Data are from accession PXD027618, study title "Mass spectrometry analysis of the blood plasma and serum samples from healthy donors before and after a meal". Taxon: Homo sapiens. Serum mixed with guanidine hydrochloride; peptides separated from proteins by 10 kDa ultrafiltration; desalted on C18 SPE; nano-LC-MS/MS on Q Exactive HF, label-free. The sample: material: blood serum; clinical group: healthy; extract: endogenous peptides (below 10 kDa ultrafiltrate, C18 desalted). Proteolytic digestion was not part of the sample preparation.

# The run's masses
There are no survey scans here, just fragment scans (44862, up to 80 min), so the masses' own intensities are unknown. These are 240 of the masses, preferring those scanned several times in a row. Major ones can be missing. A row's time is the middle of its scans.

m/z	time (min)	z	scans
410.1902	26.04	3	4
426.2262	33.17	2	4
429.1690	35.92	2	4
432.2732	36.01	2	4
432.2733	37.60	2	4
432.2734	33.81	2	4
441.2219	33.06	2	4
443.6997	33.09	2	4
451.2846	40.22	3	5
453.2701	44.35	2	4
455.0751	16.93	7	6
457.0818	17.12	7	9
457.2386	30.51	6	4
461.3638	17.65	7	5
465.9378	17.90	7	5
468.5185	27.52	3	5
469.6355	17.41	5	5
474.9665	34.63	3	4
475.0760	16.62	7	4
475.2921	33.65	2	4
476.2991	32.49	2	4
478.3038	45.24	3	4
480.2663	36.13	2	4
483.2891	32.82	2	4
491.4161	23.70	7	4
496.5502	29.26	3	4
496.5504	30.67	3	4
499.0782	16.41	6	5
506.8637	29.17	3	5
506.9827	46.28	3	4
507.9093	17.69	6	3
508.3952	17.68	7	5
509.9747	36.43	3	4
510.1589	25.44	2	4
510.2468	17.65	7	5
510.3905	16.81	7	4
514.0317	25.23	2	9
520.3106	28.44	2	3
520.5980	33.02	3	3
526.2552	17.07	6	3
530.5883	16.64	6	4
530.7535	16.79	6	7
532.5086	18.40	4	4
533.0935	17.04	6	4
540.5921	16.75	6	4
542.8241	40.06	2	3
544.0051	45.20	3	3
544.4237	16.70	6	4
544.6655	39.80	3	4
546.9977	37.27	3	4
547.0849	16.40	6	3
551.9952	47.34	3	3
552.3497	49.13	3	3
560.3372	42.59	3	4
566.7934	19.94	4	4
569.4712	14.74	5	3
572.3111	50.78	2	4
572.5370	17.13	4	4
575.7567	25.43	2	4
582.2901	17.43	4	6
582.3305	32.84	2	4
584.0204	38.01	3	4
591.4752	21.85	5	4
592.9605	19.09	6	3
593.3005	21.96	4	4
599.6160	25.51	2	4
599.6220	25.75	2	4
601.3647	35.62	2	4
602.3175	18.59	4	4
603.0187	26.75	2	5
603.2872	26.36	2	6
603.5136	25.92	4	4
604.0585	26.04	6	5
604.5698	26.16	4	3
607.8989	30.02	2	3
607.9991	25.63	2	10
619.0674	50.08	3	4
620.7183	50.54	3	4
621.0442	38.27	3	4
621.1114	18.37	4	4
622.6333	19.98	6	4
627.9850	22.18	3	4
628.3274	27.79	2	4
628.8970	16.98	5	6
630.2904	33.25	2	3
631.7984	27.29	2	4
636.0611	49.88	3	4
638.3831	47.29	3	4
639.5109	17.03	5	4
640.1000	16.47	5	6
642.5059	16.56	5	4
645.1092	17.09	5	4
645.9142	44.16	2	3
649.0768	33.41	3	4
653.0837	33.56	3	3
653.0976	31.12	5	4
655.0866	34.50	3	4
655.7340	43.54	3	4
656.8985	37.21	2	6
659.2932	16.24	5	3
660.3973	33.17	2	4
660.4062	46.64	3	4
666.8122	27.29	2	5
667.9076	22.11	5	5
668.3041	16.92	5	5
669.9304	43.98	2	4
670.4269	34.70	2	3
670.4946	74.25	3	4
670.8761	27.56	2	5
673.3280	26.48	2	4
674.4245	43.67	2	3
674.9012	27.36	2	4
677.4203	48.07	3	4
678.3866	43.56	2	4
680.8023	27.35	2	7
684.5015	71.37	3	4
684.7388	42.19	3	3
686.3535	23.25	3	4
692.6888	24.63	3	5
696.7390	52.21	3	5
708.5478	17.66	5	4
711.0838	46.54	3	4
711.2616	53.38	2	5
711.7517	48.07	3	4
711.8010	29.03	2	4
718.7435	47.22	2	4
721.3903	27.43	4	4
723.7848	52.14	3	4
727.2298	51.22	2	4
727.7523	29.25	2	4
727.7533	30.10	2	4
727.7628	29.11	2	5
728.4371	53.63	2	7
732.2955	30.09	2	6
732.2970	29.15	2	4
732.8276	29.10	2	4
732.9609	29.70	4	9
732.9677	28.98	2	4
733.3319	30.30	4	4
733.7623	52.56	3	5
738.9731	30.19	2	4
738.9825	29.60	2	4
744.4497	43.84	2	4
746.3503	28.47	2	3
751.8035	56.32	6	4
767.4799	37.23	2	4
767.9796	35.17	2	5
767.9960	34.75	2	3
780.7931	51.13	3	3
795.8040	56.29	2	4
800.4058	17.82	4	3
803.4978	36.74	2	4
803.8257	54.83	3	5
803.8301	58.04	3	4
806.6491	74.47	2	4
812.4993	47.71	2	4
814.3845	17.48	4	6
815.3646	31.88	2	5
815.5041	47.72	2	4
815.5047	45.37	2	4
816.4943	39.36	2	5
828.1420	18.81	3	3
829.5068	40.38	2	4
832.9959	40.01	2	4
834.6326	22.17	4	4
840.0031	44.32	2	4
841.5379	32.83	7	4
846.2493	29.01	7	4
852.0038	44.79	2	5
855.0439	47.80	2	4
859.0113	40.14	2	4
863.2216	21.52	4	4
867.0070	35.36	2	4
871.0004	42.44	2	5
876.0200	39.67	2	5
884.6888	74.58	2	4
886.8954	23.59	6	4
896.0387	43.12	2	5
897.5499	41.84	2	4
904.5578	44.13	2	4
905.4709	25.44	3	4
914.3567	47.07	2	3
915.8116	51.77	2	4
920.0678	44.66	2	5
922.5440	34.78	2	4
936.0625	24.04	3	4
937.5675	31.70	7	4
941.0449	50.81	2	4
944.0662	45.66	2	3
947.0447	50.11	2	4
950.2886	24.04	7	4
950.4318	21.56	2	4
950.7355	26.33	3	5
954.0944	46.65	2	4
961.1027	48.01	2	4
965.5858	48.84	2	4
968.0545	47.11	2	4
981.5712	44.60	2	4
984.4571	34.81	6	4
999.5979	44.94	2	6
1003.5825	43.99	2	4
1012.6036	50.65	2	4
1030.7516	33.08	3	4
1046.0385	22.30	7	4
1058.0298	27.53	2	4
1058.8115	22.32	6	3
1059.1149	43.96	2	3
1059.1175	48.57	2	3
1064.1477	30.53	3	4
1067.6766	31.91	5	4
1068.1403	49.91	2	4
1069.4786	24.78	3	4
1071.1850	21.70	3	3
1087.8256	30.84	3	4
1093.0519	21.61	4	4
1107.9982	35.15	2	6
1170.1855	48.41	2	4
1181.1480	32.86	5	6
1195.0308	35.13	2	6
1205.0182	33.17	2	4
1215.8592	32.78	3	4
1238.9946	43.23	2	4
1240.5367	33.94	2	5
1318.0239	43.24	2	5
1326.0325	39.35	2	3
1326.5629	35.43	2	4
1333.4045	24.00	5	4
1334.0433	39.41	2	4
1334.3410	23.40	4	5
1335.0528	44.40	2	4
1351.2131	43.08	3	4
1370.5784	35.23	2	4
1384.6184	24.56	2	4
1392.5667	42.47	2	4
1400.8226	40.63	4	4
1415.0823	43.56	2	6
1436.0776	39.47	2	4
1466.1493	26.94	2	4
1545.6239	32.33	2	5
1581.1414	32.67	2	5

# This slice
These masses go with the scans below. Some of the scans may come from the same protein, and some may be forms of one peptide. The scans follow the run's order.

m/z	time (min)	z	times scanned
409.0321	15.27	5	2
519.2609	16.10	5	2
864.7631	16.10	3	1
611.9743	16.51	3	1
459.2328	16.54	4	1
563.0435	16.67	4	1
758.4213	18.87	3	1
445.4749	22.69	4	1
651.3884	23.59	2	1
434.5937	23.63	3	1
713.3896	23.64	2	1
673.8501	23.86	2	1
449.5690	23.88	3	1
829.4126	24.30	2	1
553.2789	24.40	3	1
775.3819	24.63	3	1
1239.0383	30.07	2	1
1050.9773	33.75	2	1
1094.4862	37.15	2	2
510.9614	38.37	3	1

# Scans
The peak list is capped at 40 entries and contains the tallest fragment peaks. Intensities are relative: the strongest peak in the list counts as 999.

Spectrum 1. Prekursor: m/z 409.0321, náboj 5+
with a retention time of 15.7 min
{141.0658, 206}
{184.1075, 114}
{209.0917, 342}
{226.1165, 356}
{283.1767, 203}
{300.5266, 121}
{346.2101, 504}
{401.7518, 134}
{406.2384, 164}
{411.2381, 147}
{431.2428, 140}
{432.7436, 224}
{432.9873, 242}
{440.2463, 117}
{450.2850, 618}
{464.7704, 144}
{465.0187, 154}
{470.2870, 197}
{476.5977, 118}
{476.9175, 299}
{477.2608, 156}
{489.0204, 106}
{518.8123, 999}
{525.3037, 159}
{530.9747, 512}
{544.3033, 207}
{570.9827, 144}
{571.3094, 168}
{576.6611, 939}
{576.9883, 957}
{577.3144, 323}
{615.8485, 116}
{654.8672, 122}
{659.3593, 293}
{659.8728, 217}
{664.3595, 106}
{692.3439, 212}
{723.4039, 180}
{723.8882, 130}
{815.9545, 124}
Shortlist: {"ANKPGKQSGHPKFPRVRH": "99%"}
From: Coagulation factor V (F5, P12259)
Matched peaks: 406.2384 y6²⁺; 470.2870 y7²⁺; 518.8123 y8²⁺; 346.2101 y8³⁺; 659.3593 y11²⁺; 723.4039 y12²⁺; 525.3037 y13³⁺; 576.6611 y15³⁺; 411.2381 b4; 615.8485 b12²⁺; 815.9545 b15²⁺; 544.3033 b15³⁺; 577.3144 b16³⁺; 226.1165 b5-NH3²⁺; 283.1767 internal KPG

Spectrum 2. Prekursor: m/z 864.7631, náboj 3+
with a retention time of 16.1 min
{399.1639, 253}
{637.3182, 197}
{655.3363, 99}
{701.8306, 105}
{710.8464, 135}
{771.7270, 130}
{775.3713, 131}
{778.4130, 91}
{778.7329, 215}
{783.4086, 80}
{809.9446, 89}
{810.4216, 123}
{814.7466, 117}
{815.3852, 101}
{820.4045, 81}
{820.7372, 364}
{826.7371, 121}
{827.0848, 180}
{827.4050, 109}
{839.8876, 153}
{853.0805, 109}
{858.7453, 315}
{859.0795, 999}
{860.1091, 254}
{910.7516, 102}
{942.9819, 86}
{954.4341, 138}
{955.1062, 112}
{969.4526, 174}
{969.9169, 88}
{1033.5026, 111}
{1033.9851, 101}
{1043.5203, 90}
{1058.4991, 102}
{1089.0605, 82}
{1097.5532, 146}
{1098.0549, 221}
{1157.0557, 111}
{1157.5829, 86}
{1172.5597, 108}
Shortlist: {"EEKRKEEESKFEEMKKKHEN": "90%"}
From: Nucleobindin-2 (NUCB2, P80303)
Matched peaks: 399.1639 y3; 655.3363 y5; 1043.5203 y8; 1172.5597 y9; 1058.4991 b8; 637.3182 b10²⁺; 710.8464 b11²⁺; 775.3713 b12²⁺; 839.8876 b13²⁺; 969.4526 b15²⁺; 1033.5026 b16²⁺; 1097.5532 b17²⁺; 701.8306 b11-H2O²⁺; 1157.0557 b18-H2O²⁺; 1157.5829 b18-NH3²⁺; 858.7453 precursor-H2O³⁺; 859.0795 precursor-NH3³⁺; 1098.0549 b17²⁺ isotope

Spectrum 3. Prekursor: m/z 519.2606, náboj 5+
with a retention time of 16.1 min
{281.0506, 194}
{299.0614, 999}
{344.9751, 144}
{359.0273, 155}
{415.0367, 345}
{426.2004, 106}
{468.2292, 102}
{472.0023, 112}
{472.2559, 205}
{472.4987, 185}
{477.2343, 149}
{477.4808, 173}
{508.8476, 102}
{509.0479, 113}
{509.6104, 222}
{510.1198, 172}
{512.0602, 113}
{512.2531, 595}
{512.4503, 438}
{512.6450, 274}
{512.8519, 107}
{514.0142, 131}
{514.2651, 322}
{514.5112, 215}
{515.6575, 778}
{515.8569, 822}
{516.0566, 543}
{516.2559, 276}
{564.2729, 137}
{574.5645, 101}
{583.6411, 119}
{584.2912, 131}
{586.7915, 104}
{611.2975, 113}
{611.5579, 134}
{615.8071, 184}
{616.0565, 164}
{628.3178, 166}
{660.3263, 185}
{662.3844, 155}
Shortlist: {"EEKRKEEESKFEEMKKKHEN": "60%"}
From: Nucleobindin-2 (NUCB2, P80303), if the peptide is right
Matched peaks: 586.7915 y9²⁺; 660.3263 y10²⁺; 512.2531 y12³⁺; 564.2729 b9-H2O²⁺; 628.3178 b10-H2O²⁺; 515.6575 precursor-H2O⁵⁺; 515.8569 precursor-NH3⁵⁺; 516.0566 precursor-NH3⁵⁺ isotope; 516.2559 precursor-NH3⁵⁺ 2nd isotope

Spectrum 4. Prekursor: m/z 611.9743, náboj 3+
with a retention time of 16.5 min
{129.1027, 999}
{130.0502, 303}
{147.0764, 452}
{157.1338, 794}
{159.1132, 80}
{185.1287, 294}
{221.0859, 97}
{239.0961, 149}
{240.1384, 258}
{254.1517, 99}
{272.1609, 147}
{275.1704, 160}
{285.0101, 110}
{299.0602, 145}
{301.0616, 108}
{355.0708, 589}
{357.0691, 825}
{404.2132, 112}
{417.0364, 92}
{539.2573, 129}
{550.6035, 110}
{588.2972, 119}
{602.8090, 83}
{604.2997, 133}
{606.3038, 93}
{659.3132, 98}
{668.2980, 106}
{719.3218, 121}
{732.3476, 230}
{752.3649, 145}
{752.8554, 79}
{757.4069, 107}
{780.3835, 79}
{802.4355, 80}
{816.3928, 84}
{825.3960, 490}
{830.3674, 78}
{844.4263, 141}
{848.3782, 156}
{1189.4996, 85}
Shortlist: {"ALSVKEETKEDAEEKQ": "99%"}
From: Ran-specific GTPase-activating protein (RANBP1, P43487)
Matched peaks: 147.0764 y1; 275.1704 y2; 404.2132 y3; 604.2997 y5; 719.3218 y6; 848.3782 y7; 539.2573 y9²⁺; 668.2980 y11²⁺; 732.3476 y12²⁺; 825.3960 y14²⁺; 550.6035 y14³⁺; 588.2972 y15³⁺; 185.1287 b2; 272.1609 b3; 757.4069 b7; 780.3835 b14²⁺; 844.4263 b15²⁺; 130.0502 y1-NH3; 830.3674 y7-H2O; 816.3928 y14-H2O²⁺; 254.1517 b3-H2O; 157.1338 a2; 606.3038 precursor-NH3³⁺

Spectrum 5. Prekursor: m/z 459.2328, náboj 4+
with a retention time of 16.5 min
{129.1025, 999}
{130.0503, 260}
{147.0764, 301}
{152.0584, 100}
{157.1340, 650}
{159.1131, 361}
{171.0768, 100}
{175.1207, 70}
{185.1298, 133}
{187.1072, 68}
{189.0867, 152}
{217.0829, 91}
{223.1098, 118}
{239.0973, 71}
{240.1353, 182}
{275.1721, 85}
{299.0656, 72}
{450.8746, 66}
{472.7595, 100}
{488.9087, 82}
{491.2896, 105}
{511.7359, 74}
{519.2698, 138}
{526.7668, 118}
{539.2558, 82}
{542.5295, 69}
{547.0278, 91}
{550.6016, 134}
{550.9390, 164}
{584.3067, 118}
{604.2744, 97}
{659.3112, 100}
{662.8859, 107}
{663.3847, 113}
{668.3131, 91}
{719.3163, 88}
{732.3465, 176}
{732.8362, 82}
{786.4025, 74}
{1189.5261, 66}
Same neutral mass as scan 4, at another charge and at about the same time. Recurring here: scan 4's b2, y1, y2, y6, y9²⁺, y12²⁺ and y14³⁺.
Shortlist: {"ALSVKEETKEDAEEKQ": "90%"}
From: Ran-specific GTPase-activating protein (RANBP1, P43487)
Matched peaks: 147.0764 y1; 275.1721 y2; 719.3163 y6; 539.2558 y9²⁺; 732.3465 y12²⁺; 550.6016 y14³⁺; 185.1298 b2; 130.0503 y1-NH3; 1189.5261 y10-NH3; 157.1340 a2; 550.9390 y14³⁺ isotope

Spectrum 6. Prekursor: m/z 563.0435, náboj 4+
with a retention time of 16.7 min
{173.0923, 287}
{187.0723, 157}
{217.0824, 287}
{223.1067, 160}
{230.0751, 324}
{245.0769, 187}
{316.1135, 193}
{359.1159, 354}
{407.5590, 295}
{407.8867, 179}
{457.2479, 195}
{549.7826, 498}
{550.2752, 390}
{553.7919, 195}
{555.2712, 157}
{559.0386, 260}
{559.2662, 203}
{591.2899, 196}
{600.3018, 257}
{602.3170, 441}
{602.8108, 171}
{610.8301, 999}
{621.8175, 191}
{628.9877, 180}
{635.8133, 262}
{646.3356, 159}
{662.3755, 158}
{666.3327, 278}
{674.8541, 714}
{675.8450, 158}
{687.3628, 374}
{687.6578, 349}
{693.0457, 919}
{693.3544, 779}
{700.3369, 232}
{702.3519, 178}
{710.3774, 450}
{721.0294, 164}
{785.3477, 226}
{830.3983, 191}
Shortlist: {"ATASRGASQAGAPQGRVPEARPN": "90%"}
From: Gelsolin (GSN, P06396)
Matched peaks: 457.2479 y4; 610.8301 y11²⁺; 407.5590 y11³⁺; 646.3356 y12²⁺; 674.8541 y13²⁺; 710.3774 y14²⁺; 173.0923 b2; 702.3519 b8; 830.3983 b9; 666.3327 y6-NH3; 553.7919 y10-NH3²⁺; 602.3170 y11-NH3²⁺; 555.2712 b13-NH3²⁺

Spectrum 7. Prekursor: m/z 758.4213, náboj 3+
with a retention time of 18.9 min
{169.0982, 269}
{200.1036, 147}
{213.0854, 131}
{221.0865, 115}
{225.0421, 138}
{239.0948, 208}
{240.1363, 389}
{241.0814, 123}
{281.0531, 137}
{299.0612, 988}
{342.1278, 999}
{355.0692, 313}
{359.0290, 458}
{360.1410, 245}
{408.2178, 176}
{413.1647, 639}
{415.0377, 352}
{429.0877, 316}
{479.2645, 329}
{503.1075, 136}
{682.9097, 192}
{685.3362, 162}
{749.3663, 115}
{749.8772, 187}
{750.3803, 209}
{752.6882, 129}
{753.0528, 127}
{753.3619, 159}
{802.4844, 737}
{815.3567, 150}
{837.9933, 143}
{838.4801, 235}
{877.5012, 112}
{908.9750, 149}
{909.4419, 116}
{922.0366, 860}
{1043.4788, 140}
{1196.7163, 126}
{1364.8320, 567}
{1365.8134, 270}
Shortlist: {"[+42.0106]-SETAPAAPAAPAPAEKTPVKKKA": "90%"}
From: Histone H1.4 (H1-4, P10412)
Matched peaks: 1196.7163 y11; 1364.8320 y13; 682.9097 y13²⁺; 802.4844 y16²⁺; 837.9933 y17²⁺; 922.0366 y19²⁺; 360.1410 b3; 909.4419 b10; 241.0814 b2-H2O; 342.1278 b3-H2O; 413.1647 b4-H2O; 169.0982 internal AP

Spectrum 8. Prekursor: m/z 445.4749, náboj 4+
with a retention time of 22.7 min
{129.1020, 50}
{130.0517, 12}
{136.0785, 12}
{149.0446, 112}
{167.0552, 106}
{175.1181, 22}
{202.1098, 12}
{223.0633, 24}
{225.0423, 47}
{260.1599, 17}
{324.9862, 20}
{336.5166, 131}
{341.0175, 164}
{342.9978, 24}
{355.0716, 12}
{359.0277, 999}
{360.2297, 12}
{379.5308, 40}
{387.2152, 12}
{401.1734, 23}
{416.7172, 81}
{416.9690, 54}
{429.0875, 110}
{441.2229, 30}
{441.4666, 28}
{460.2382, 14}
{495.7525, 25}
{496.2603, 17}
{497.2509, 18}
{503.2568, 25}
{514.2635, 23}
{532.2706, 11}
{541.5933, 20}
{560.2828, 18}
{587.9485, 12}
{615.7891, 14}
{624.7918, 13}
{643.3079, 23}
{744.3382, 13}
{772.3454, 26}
Shortlist: {"DRELEEYRREVER": "99%"}
From: Alpha-adducin (ADD1, P35611)
Matched peaks: 175.1181 y1; 532.2706 y4; 336.5166 y7³⁺; 379.5308 y8³⁺; 460.2382 y10³⁺; 503.2568 y11³⁺; 416.7172 y12⁴⁺; 401.1734 b3; 514.2635 b4; 643.3079 b5; 772.3454 b6; 495.7525 y7-NH3²⁺; 560.2828 y8-NH3²⁺; 624.7918 y9-NH3²⁺; 615.7891 b9-NH3²⁺; 441.2229 precursor-NH3⁴⁺; 136.0785 imm(Y); 416.9690 y12⁴⁺ isotope

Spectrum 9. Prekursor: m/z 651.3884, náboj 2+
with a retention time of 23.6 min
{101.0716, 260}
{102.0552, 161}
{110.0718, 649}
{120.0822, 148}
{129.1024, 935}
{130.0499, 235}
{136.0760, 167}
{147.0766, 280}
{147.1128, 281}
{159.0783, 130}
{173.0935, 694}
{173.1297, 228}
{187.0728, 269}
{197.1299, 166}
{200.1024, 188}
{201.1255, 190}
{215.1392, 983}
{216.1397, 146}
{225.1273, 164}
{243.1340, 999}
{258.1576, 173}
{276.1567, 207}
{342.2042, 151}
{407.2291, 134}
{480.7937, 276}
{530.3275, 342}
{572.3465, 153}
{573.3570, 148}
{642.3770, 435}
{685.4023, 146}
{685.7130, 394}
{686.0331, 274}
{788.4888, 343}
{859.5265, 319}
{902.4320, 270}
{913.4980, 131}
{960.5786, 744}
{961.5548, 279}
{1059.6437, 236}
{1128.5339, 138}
Shortlist: {"ELVTASKAIIEK": "99%"}
From: Alpha-adducin (ADD1, P35611)
Matched peaks: 147.1128 y1; 276.1567 y2; 573.3570 y5; 788.4888 y7; 859.5265 y8; 960.5786 y9; 480.7937 y9²⁺; 1059.6437 y10; 530.3275 y10²⁺; 243.1340 b2; 342.2042 b3; 129.1024 y1-H2O; 225.1273 b2-H2O; 102.0552 a1; 215.1392 a2; 642.3770 precursor-H2O²⁺; 159.0783 internal AS; 173.0935 internal TA; 173.1297 internal VT-CO; 201.1255 internal VT

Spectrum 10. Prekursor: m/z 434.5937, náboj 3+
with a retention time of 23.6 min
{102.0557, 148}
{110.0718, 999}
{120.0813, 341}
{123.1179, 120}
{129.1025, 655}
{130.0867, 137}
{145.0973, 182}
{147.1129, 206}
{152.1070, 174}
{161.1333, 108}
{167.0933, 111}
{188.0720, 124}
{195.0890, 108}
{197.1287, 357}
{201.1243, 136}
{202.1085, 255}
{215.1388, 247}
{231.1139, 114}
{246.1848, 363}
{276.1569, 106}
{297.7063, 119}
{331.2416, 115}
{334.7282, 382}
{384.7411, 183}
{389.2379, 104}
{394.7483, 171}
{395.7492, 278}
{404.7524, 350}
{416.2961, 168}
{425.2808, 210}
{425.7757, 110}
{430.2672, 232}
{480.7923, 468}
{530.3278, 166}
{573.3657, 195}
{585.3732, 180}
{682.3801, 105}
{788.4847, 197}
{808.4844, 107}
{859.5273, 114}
Same neutral mass as scan 9, at another charge and at about the same time. Recurring here: scan 9's y1, y2, y5, y7, y8, y9²⁺ and y10²⁺.
Shortlist: {"ELVTASKAIIEK": "99%"}
From: Alpha-adducin (ADD1, P35611)
Matched peaks: 147.1129 y1; 276.1569 y2; 389.2379 y3; 573.3657 y5; 788.4847 y7; 394.7483 y7²⁺; 859.5273 y8; 430.2672 y8²⁺; 480.7923 y9²⁺; 530.3278 y10²⁺; 129.1025 y1-H2O; 130.0867 y1-NH3; 102.0557 a1; 215.1388 a2

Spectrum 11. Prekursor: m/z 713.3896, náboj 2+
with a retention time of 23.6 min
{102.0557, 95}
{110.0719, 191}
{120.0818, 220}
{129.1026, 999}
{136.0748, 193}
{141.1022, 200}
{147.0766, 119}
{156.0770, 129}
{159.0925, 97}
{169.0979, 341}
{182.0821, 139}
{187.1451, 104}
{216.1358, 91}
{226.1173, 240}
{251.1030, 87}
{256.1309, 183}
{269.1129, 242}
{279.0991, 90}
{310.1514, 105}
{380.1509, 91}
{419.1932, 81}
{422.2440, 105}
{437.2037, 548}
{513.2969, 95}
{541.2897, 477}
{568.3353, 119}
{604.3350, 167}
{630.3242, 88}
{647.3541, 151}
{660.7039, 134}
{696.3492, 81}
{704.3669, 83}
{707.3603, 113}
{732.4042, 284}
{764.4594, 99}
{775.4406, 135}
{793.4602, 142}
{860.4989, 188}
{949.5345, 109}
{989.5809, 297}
Shortlist: {"TLKPQPQPVPASY": "90%"}
From: Lipoma-preferred partner (LPP, Q93052)
Matched peaks: 182.0821 y1; 269.1129 y2; 437.2037 y4; 793.4602 b7; 989.5809 b9; 251.1030 y2-H2O; 419.1932 y4-H2O; 775.4406 b7-H2O; 187.1451 a2; 256.1309 internal PAS; 422.2440 internal PQPV; 647.3541 internal PQPQPV; 136.0748 imm(Y)

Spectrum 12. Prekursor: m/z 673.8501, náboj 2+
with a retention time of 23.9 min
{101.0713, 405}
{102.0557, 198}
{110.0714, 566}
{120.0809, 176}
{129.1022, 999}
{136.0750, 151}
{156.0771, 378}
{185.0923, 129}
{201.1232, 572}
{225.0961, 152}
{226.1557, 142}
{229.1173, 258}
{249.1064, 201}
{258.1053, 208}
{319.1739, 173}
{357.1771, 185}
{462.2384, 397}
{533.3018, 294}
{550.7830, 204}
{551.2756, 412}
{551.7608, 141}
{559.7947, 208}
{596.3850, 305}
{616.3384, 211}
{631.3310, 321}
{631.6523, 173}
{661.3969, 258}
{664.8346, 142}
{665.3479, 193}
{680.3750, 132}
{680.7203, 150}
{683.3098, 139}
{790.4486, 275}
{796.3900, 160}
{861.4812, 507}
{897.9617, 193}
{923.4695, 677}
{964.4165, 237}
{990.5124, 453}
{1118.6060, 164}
Shortlist: {"DLQEAEKTIGRS": "99%"}
From: Protein phosphatase 1 regulatory subunit 12A (PPP1R12A, O14974)
Matched peaks: 319.1739 y3; 533.3018 y5; 661.3969 y6; 790.4486 y7; 861.4812 y8; 990.5124 y9; 559.7947 y10²⁺; 616.3384 y11²⁺; 229.1173 b2; 357.1771 b3; 550.7830 y10-H2O²⁺; 551.2756 y10-NH3²⁺; 796.3900 b7-H2O; 201.1232 a2; 664.8346 precursor-H2O²⁺; 665.3479 precursor-NH3²⁺; 101.0713 imm(Q); 102.0557 imm(E)

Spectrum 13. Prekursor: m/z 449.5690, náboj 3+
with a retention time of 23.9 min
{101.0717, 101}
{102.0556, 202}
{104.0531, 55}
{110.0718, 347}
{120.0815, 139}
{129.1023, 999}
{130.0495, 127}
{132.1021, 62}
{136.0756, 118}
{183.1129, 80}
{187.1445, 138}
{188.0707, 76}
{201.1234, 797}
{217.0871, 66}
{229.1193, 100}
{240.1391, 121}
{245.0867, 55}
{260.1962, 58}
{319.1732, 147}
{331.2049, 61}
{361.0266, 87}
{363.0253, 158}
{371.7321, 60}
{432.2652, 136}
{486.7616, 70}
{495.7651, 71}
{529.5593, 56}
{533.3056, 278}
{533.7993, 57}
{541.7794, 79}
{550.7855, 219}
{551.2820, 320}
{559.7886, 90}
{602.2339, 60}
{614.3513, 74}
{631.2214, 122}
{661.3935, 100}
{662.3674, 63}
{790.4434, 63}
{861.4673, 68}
The same neutral mass as scan 12, in a different charge state and at about the same time. Shared peaks include that scan's b2, y3, y5, y6, y7 and y10²⁺.
Shortlist: {"DLQEAEKTIGRS": "99%"}
From: Protein phosphatase 1 regulatory subunit 12A (PPP1R12A, O14974)
Matched peaks: 319.1732 y3; 533.3056 y5; 661.3935 y6; 331.2049 y6²⁺; 790.4434 y7; 495.7651 y9²⁺; 559.7886 y10²⁺; 229.1193 b2; 486.7616 y9-H2O²⁺; 550.7855 y10-H2O²⁺; 551.2820 y10-NH3²⁺; 201.1234 a2; 101.0717 imm(Q); 102.0556 imm(E)

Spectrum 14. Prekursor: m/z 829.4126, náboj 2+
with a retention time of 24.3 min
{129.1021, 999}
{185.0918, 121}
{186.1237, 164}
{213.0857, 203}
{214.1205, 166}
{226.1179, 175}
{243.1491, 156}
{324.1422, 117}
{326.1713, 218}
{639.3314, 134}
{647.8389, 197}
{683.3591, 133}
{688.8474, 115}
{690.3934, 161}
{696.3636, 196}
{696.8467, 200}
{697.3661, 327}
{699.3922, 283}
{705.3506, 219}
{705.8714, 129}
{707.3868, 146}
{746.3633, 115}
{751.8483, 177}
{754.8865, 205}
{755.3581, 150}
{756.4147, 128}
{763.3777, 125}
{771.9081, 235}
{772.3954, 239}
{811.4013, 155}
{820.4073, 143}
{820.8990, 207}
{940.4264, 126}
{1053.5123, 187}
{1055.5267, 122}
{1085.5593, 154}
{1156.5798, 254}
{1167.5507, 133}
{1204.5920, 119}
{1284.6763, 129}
Shortlist: {"DPLKNQDEINKNVM": "99%"}
From: Protein TFG (TFG, Q92734)
Matched peaks: 771.9081 y13²⁺; 213.0857 b2; 326.1713 b3; 696.3636 b6; 811.4013 b7; 940.4264 b8; 1053.5123 b9; 1167.5507 b10; 705.3506 b12²⁺; 754.8865 b13²⁺; 763.3777 y13-NH3²⁺; 639.3314 b11-H2O²⁺; 696.8467 b12-NH3²⁺; 746.3633 b13-NH3²⁺; 185.0918 a2; 820.4073 precursor-H2O²⁺; 820.8990 precursor-NH3²⁺

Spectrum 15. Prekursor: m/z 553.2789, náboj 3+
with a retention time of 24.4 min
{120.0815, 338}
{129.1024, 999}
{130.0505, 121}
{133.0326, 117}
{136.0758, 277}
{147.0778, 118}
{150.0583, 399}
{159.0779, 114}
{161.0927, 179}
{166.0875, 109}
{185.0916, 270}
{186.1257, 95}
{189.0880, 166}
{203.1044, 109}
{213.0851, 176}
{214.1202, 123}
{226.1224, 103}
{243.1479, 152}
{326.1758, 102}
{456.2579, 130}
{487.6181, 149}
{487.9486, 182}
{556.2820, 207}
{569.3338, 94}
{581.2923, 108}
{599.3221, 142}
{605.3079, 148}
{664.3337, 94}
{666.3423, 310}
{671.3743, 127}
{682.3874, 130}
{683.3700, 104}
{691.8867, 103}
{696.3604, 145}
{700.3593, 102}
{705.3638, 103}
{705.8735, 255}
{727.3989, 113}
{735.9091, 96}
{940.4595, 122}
Same neutral mass as scan 14, in a different charge state and at about the same time. Recurring here: that scan's b2, b3, b6 and b12²⁺.
Shortlist: {"DPLKNQDEINKNVM": "90%"}
From: Protein TFG (TFG, Q92734)
Matched peaks: 150.0583 y1; 605.3079 y5; 213.0851 b2; 326.1758 b3; 696.3604 b6; 705.3638 b12²⁺; 185.0916 a2

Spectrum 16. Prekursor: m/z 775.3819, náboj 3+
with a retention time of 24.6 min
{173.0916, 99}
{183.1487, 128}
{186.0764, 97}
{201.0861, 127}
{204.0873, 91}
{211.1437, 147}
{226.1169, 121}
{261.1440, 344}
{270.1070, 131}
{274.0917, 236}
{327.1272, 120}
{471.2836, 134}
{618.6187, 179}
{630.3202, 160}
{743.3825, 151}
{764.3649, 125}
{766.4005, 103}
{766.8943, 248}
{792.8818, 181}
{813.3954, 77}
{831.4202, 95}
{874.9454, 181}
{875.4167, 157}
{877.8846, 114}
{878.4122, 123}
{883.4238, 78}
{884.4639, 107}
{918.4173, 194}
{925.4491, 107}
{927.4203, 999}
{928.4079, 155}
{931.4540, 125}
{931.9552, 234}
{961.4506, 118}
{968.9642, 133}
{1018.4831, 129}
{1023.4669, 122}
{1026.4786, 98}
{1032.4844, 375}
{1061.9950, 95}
Shortlist: {"VPNSKASEAKEGEEAGPGDPLLE": "90%"}
From: Hsp90 co-chaperone Cdc37 (CDC37, Q16543)
Matched peaks: 261.1440 y2; 471.2836 y4; 813.3954 b8; 884.4639 b9; 764.3649 b15²⁺; 792.8818 b16²⁺; 927.4203 b19²⁺; 1032.4844 b21²⁺; 918.4173 b19-H2O²⁺; 226.1169 internal AGP; 270.1070 internal PGD; 327.1272 internal GPGD

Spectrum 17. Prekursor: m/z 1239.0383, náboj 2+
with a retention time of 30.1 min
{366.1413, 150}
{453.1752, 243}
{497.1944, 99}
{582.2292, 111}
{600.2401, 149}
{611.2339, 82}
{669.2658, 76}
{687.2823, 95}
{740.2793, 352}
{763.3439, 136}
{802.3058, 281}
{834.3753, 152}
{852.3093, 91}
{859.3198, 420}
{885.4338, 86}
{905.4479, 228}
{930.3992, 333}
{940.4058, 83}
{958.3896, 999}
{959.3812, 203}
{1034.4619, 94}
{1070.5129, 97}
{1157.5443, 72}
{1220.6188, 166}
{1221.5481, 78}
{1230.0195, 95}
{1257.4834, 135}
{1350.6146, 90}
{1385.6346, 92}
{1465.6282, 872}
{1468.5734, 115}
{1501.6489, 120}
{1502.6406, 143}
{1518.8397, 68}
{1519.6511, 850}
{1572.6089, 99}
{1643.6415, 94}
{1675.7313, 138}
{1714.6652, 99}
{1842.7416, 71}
Shortlist: {"[+42.0106]-ADHSFSDGVPSDSVEAAKNASNTE": "90%"}
From: Nucleosome assembly protein 1-like 4 (NAP1L4, Q99733)
Matched peaks: 763.3439 y7; 905.4479 y9; 1034.4619 y10; 366.1413 b3; 453.1752 b4; 600.2401 b5; 687.2823 b6; 802.3058 b7; 859.3198 b8; 958.3896 b9; 1257.4834 b12; 1501.6489 y15-H2O; 1502.6406 y15-NH3; 930.3992 y19-H2O²⁺; 582.2292 b5-H2O; 669.2658 b6-H2O; 1230.0195 precursor-H2O²⁺

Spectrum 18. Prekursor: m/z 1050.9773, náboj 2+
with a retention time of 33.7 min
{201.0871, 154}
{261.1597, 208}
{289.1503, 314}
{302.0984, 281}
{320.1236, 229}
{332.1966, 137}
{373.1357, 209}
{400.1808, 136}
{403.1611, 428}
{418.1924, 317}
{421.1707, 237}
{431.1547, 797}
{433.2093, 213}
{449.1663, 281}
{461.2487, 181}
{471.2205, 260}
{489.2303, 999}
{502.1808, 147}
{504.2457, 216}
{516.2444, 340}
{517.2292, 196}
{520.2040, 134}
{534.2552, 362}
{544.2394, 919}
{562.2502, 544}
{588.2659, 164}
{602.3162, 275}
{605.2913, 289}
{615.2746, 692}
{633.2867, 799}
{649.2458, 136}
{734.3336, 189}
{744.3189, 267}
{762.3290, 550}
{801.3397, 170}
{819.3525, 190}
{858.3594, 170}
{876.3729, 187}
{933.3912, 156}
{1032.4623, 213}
Shortlist: no confident match

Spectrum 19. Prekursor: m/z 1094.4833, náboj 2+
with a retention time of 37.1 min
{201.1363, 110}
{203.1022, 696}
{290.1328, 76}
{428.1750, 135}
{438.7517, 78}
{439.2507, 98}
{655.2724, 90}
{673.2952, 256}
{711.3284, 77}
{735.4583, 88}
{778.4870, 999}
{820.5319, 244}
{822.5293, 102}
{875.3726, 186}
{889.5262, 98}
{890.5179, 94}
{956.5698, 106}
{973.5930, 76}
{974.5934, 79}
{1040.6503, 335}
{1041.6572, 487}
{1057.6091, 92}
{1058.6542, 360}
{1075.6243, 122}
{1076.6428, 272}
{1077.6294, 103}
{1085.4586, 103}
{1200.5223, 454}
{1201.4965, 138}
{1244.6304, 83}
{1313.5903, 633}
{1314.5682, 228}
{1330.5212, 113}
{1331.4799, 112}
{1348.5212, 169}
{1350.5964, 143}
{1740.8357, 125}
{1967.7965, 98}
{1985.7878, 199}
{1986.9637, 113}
Shortlist: {"GSPSGMRPWEDLPSQDTGSPS": "90%"}
From: Coagulation factor V (F5, P12259)
Matched peaks: 203.1022 y2; 290.1328 y3; 875.3726 y9; 1200.5223 b11; 1313.5903 b12; 428.1750 internal PSQD

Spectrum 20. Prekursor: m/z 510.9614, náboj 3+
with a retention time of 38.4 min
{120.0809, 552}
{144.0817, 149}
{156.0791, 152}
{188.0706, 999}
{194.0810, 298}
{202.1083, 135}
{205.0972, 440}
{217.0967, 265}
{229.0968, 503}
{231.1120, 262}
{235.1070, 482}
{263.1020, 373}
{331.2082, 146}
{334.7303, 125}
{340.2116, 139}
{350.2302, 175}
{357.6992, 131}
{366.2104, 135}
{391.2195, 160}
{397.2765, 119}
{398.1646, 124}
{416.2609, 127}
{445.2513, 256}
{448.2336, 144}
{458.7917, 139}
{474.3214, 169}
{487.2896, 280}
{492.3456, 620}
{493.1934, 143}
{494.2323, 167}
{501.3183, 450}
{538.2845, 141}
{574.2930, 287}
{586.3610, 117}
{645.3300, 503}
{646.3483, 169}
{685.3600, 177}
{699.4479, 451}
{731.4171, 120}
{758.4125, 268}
Shortlist: {"RPHFFFPKSRIV": "90%"}
From: Clusterin (CLU, P10909)
Matched peaks: 699.4479 y6; 350.2302 y6²⁺; 391.2195 b3; 538.2845 b4; 685.3600 b5; 120.0809 imm(F)

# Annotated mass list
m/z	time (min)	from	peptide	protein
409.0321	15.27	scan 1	ANKPGKQSGHPKFPRVRH	F5
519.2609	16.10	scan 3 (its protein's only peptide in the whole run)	EEKRKEEESKFEEMKKKHEN (uncertain)	NUCB2, if the peptide is right (rests on one peptide)
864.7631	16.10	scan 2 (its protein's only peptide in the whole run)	EEKRKEEESKFEEMKKKHEN	NUCB2 (rests on one peptide)
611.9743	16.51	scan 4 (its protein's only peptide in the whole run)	ALSVKEETKEDAEEKQ	RANBP1 (rests on one peptide)
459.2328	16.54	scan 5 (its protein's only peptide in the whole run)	ALSVKEETKEDAEEKQ	RANBP1 (rests on one peptide)
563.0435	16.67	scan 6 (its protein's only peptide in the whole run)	ATASRGASQAGAPQGRVPEARPN	GSN (rests on one peptide)
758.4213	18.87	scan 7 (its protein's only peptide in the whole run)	[+42.0106]-SETAPAAPAAPAPAEKTPVKKKA	H1-4 (rests on one peptide)
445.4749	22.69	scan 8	DRELEEYRREVER	ADD1
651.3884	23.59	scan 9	ELVTASKAIIEK	ADD1
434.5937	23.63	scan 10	ELVTASKAIIEK	ADD1
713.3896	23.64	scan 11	TLKPQPQPVPASY	LPP
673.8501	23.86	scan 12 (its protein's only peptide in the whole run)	DLQEAEKTIGRS	PPP1R12A (rests on one peptide)
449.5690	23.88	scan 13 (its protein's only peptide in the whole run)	DLQEAEKTIGRS	PPP1R12A (rests on one peptide)
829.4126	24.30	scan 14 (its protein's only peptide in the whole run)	DPLKNQDEINKNVM	TFG (rests on one peptide)
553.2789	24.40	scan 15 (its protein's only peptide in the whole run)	DPLKNQDEINKNVM	TFG (rests on one peptide)
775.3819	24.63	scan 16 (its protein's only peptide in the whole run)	VPNSKASEAKEGEEAGPGDPLLE	CDC37 (rests on one peptide)
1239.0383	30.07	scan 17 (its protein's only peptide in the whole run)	[+42.0106]-ADHSFSDGVPSDSVEAAKNASNTE	NAP1L4 (rests on one peptide)
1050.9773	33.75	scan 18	unassigned	-
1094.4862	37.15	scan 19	GSPSGMRPWEDLPSQDTGSPS	F5
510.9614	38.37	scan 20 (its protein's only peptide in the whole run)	RPHFFFPKSRIV	CLU (rests on one peptide)

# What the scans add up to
- Scans 1 and 19: 2 peptides of Coagulation factor V (F5, P12259). These scans cover residues 899-919 and 989-1006 of its 2224 residues.
- Scans 8, 9 and 10: 2 peptides of Alpha-adducin (ADD1, P35611). These scans cover residues 537-548 and 569-581 of its 737 residues.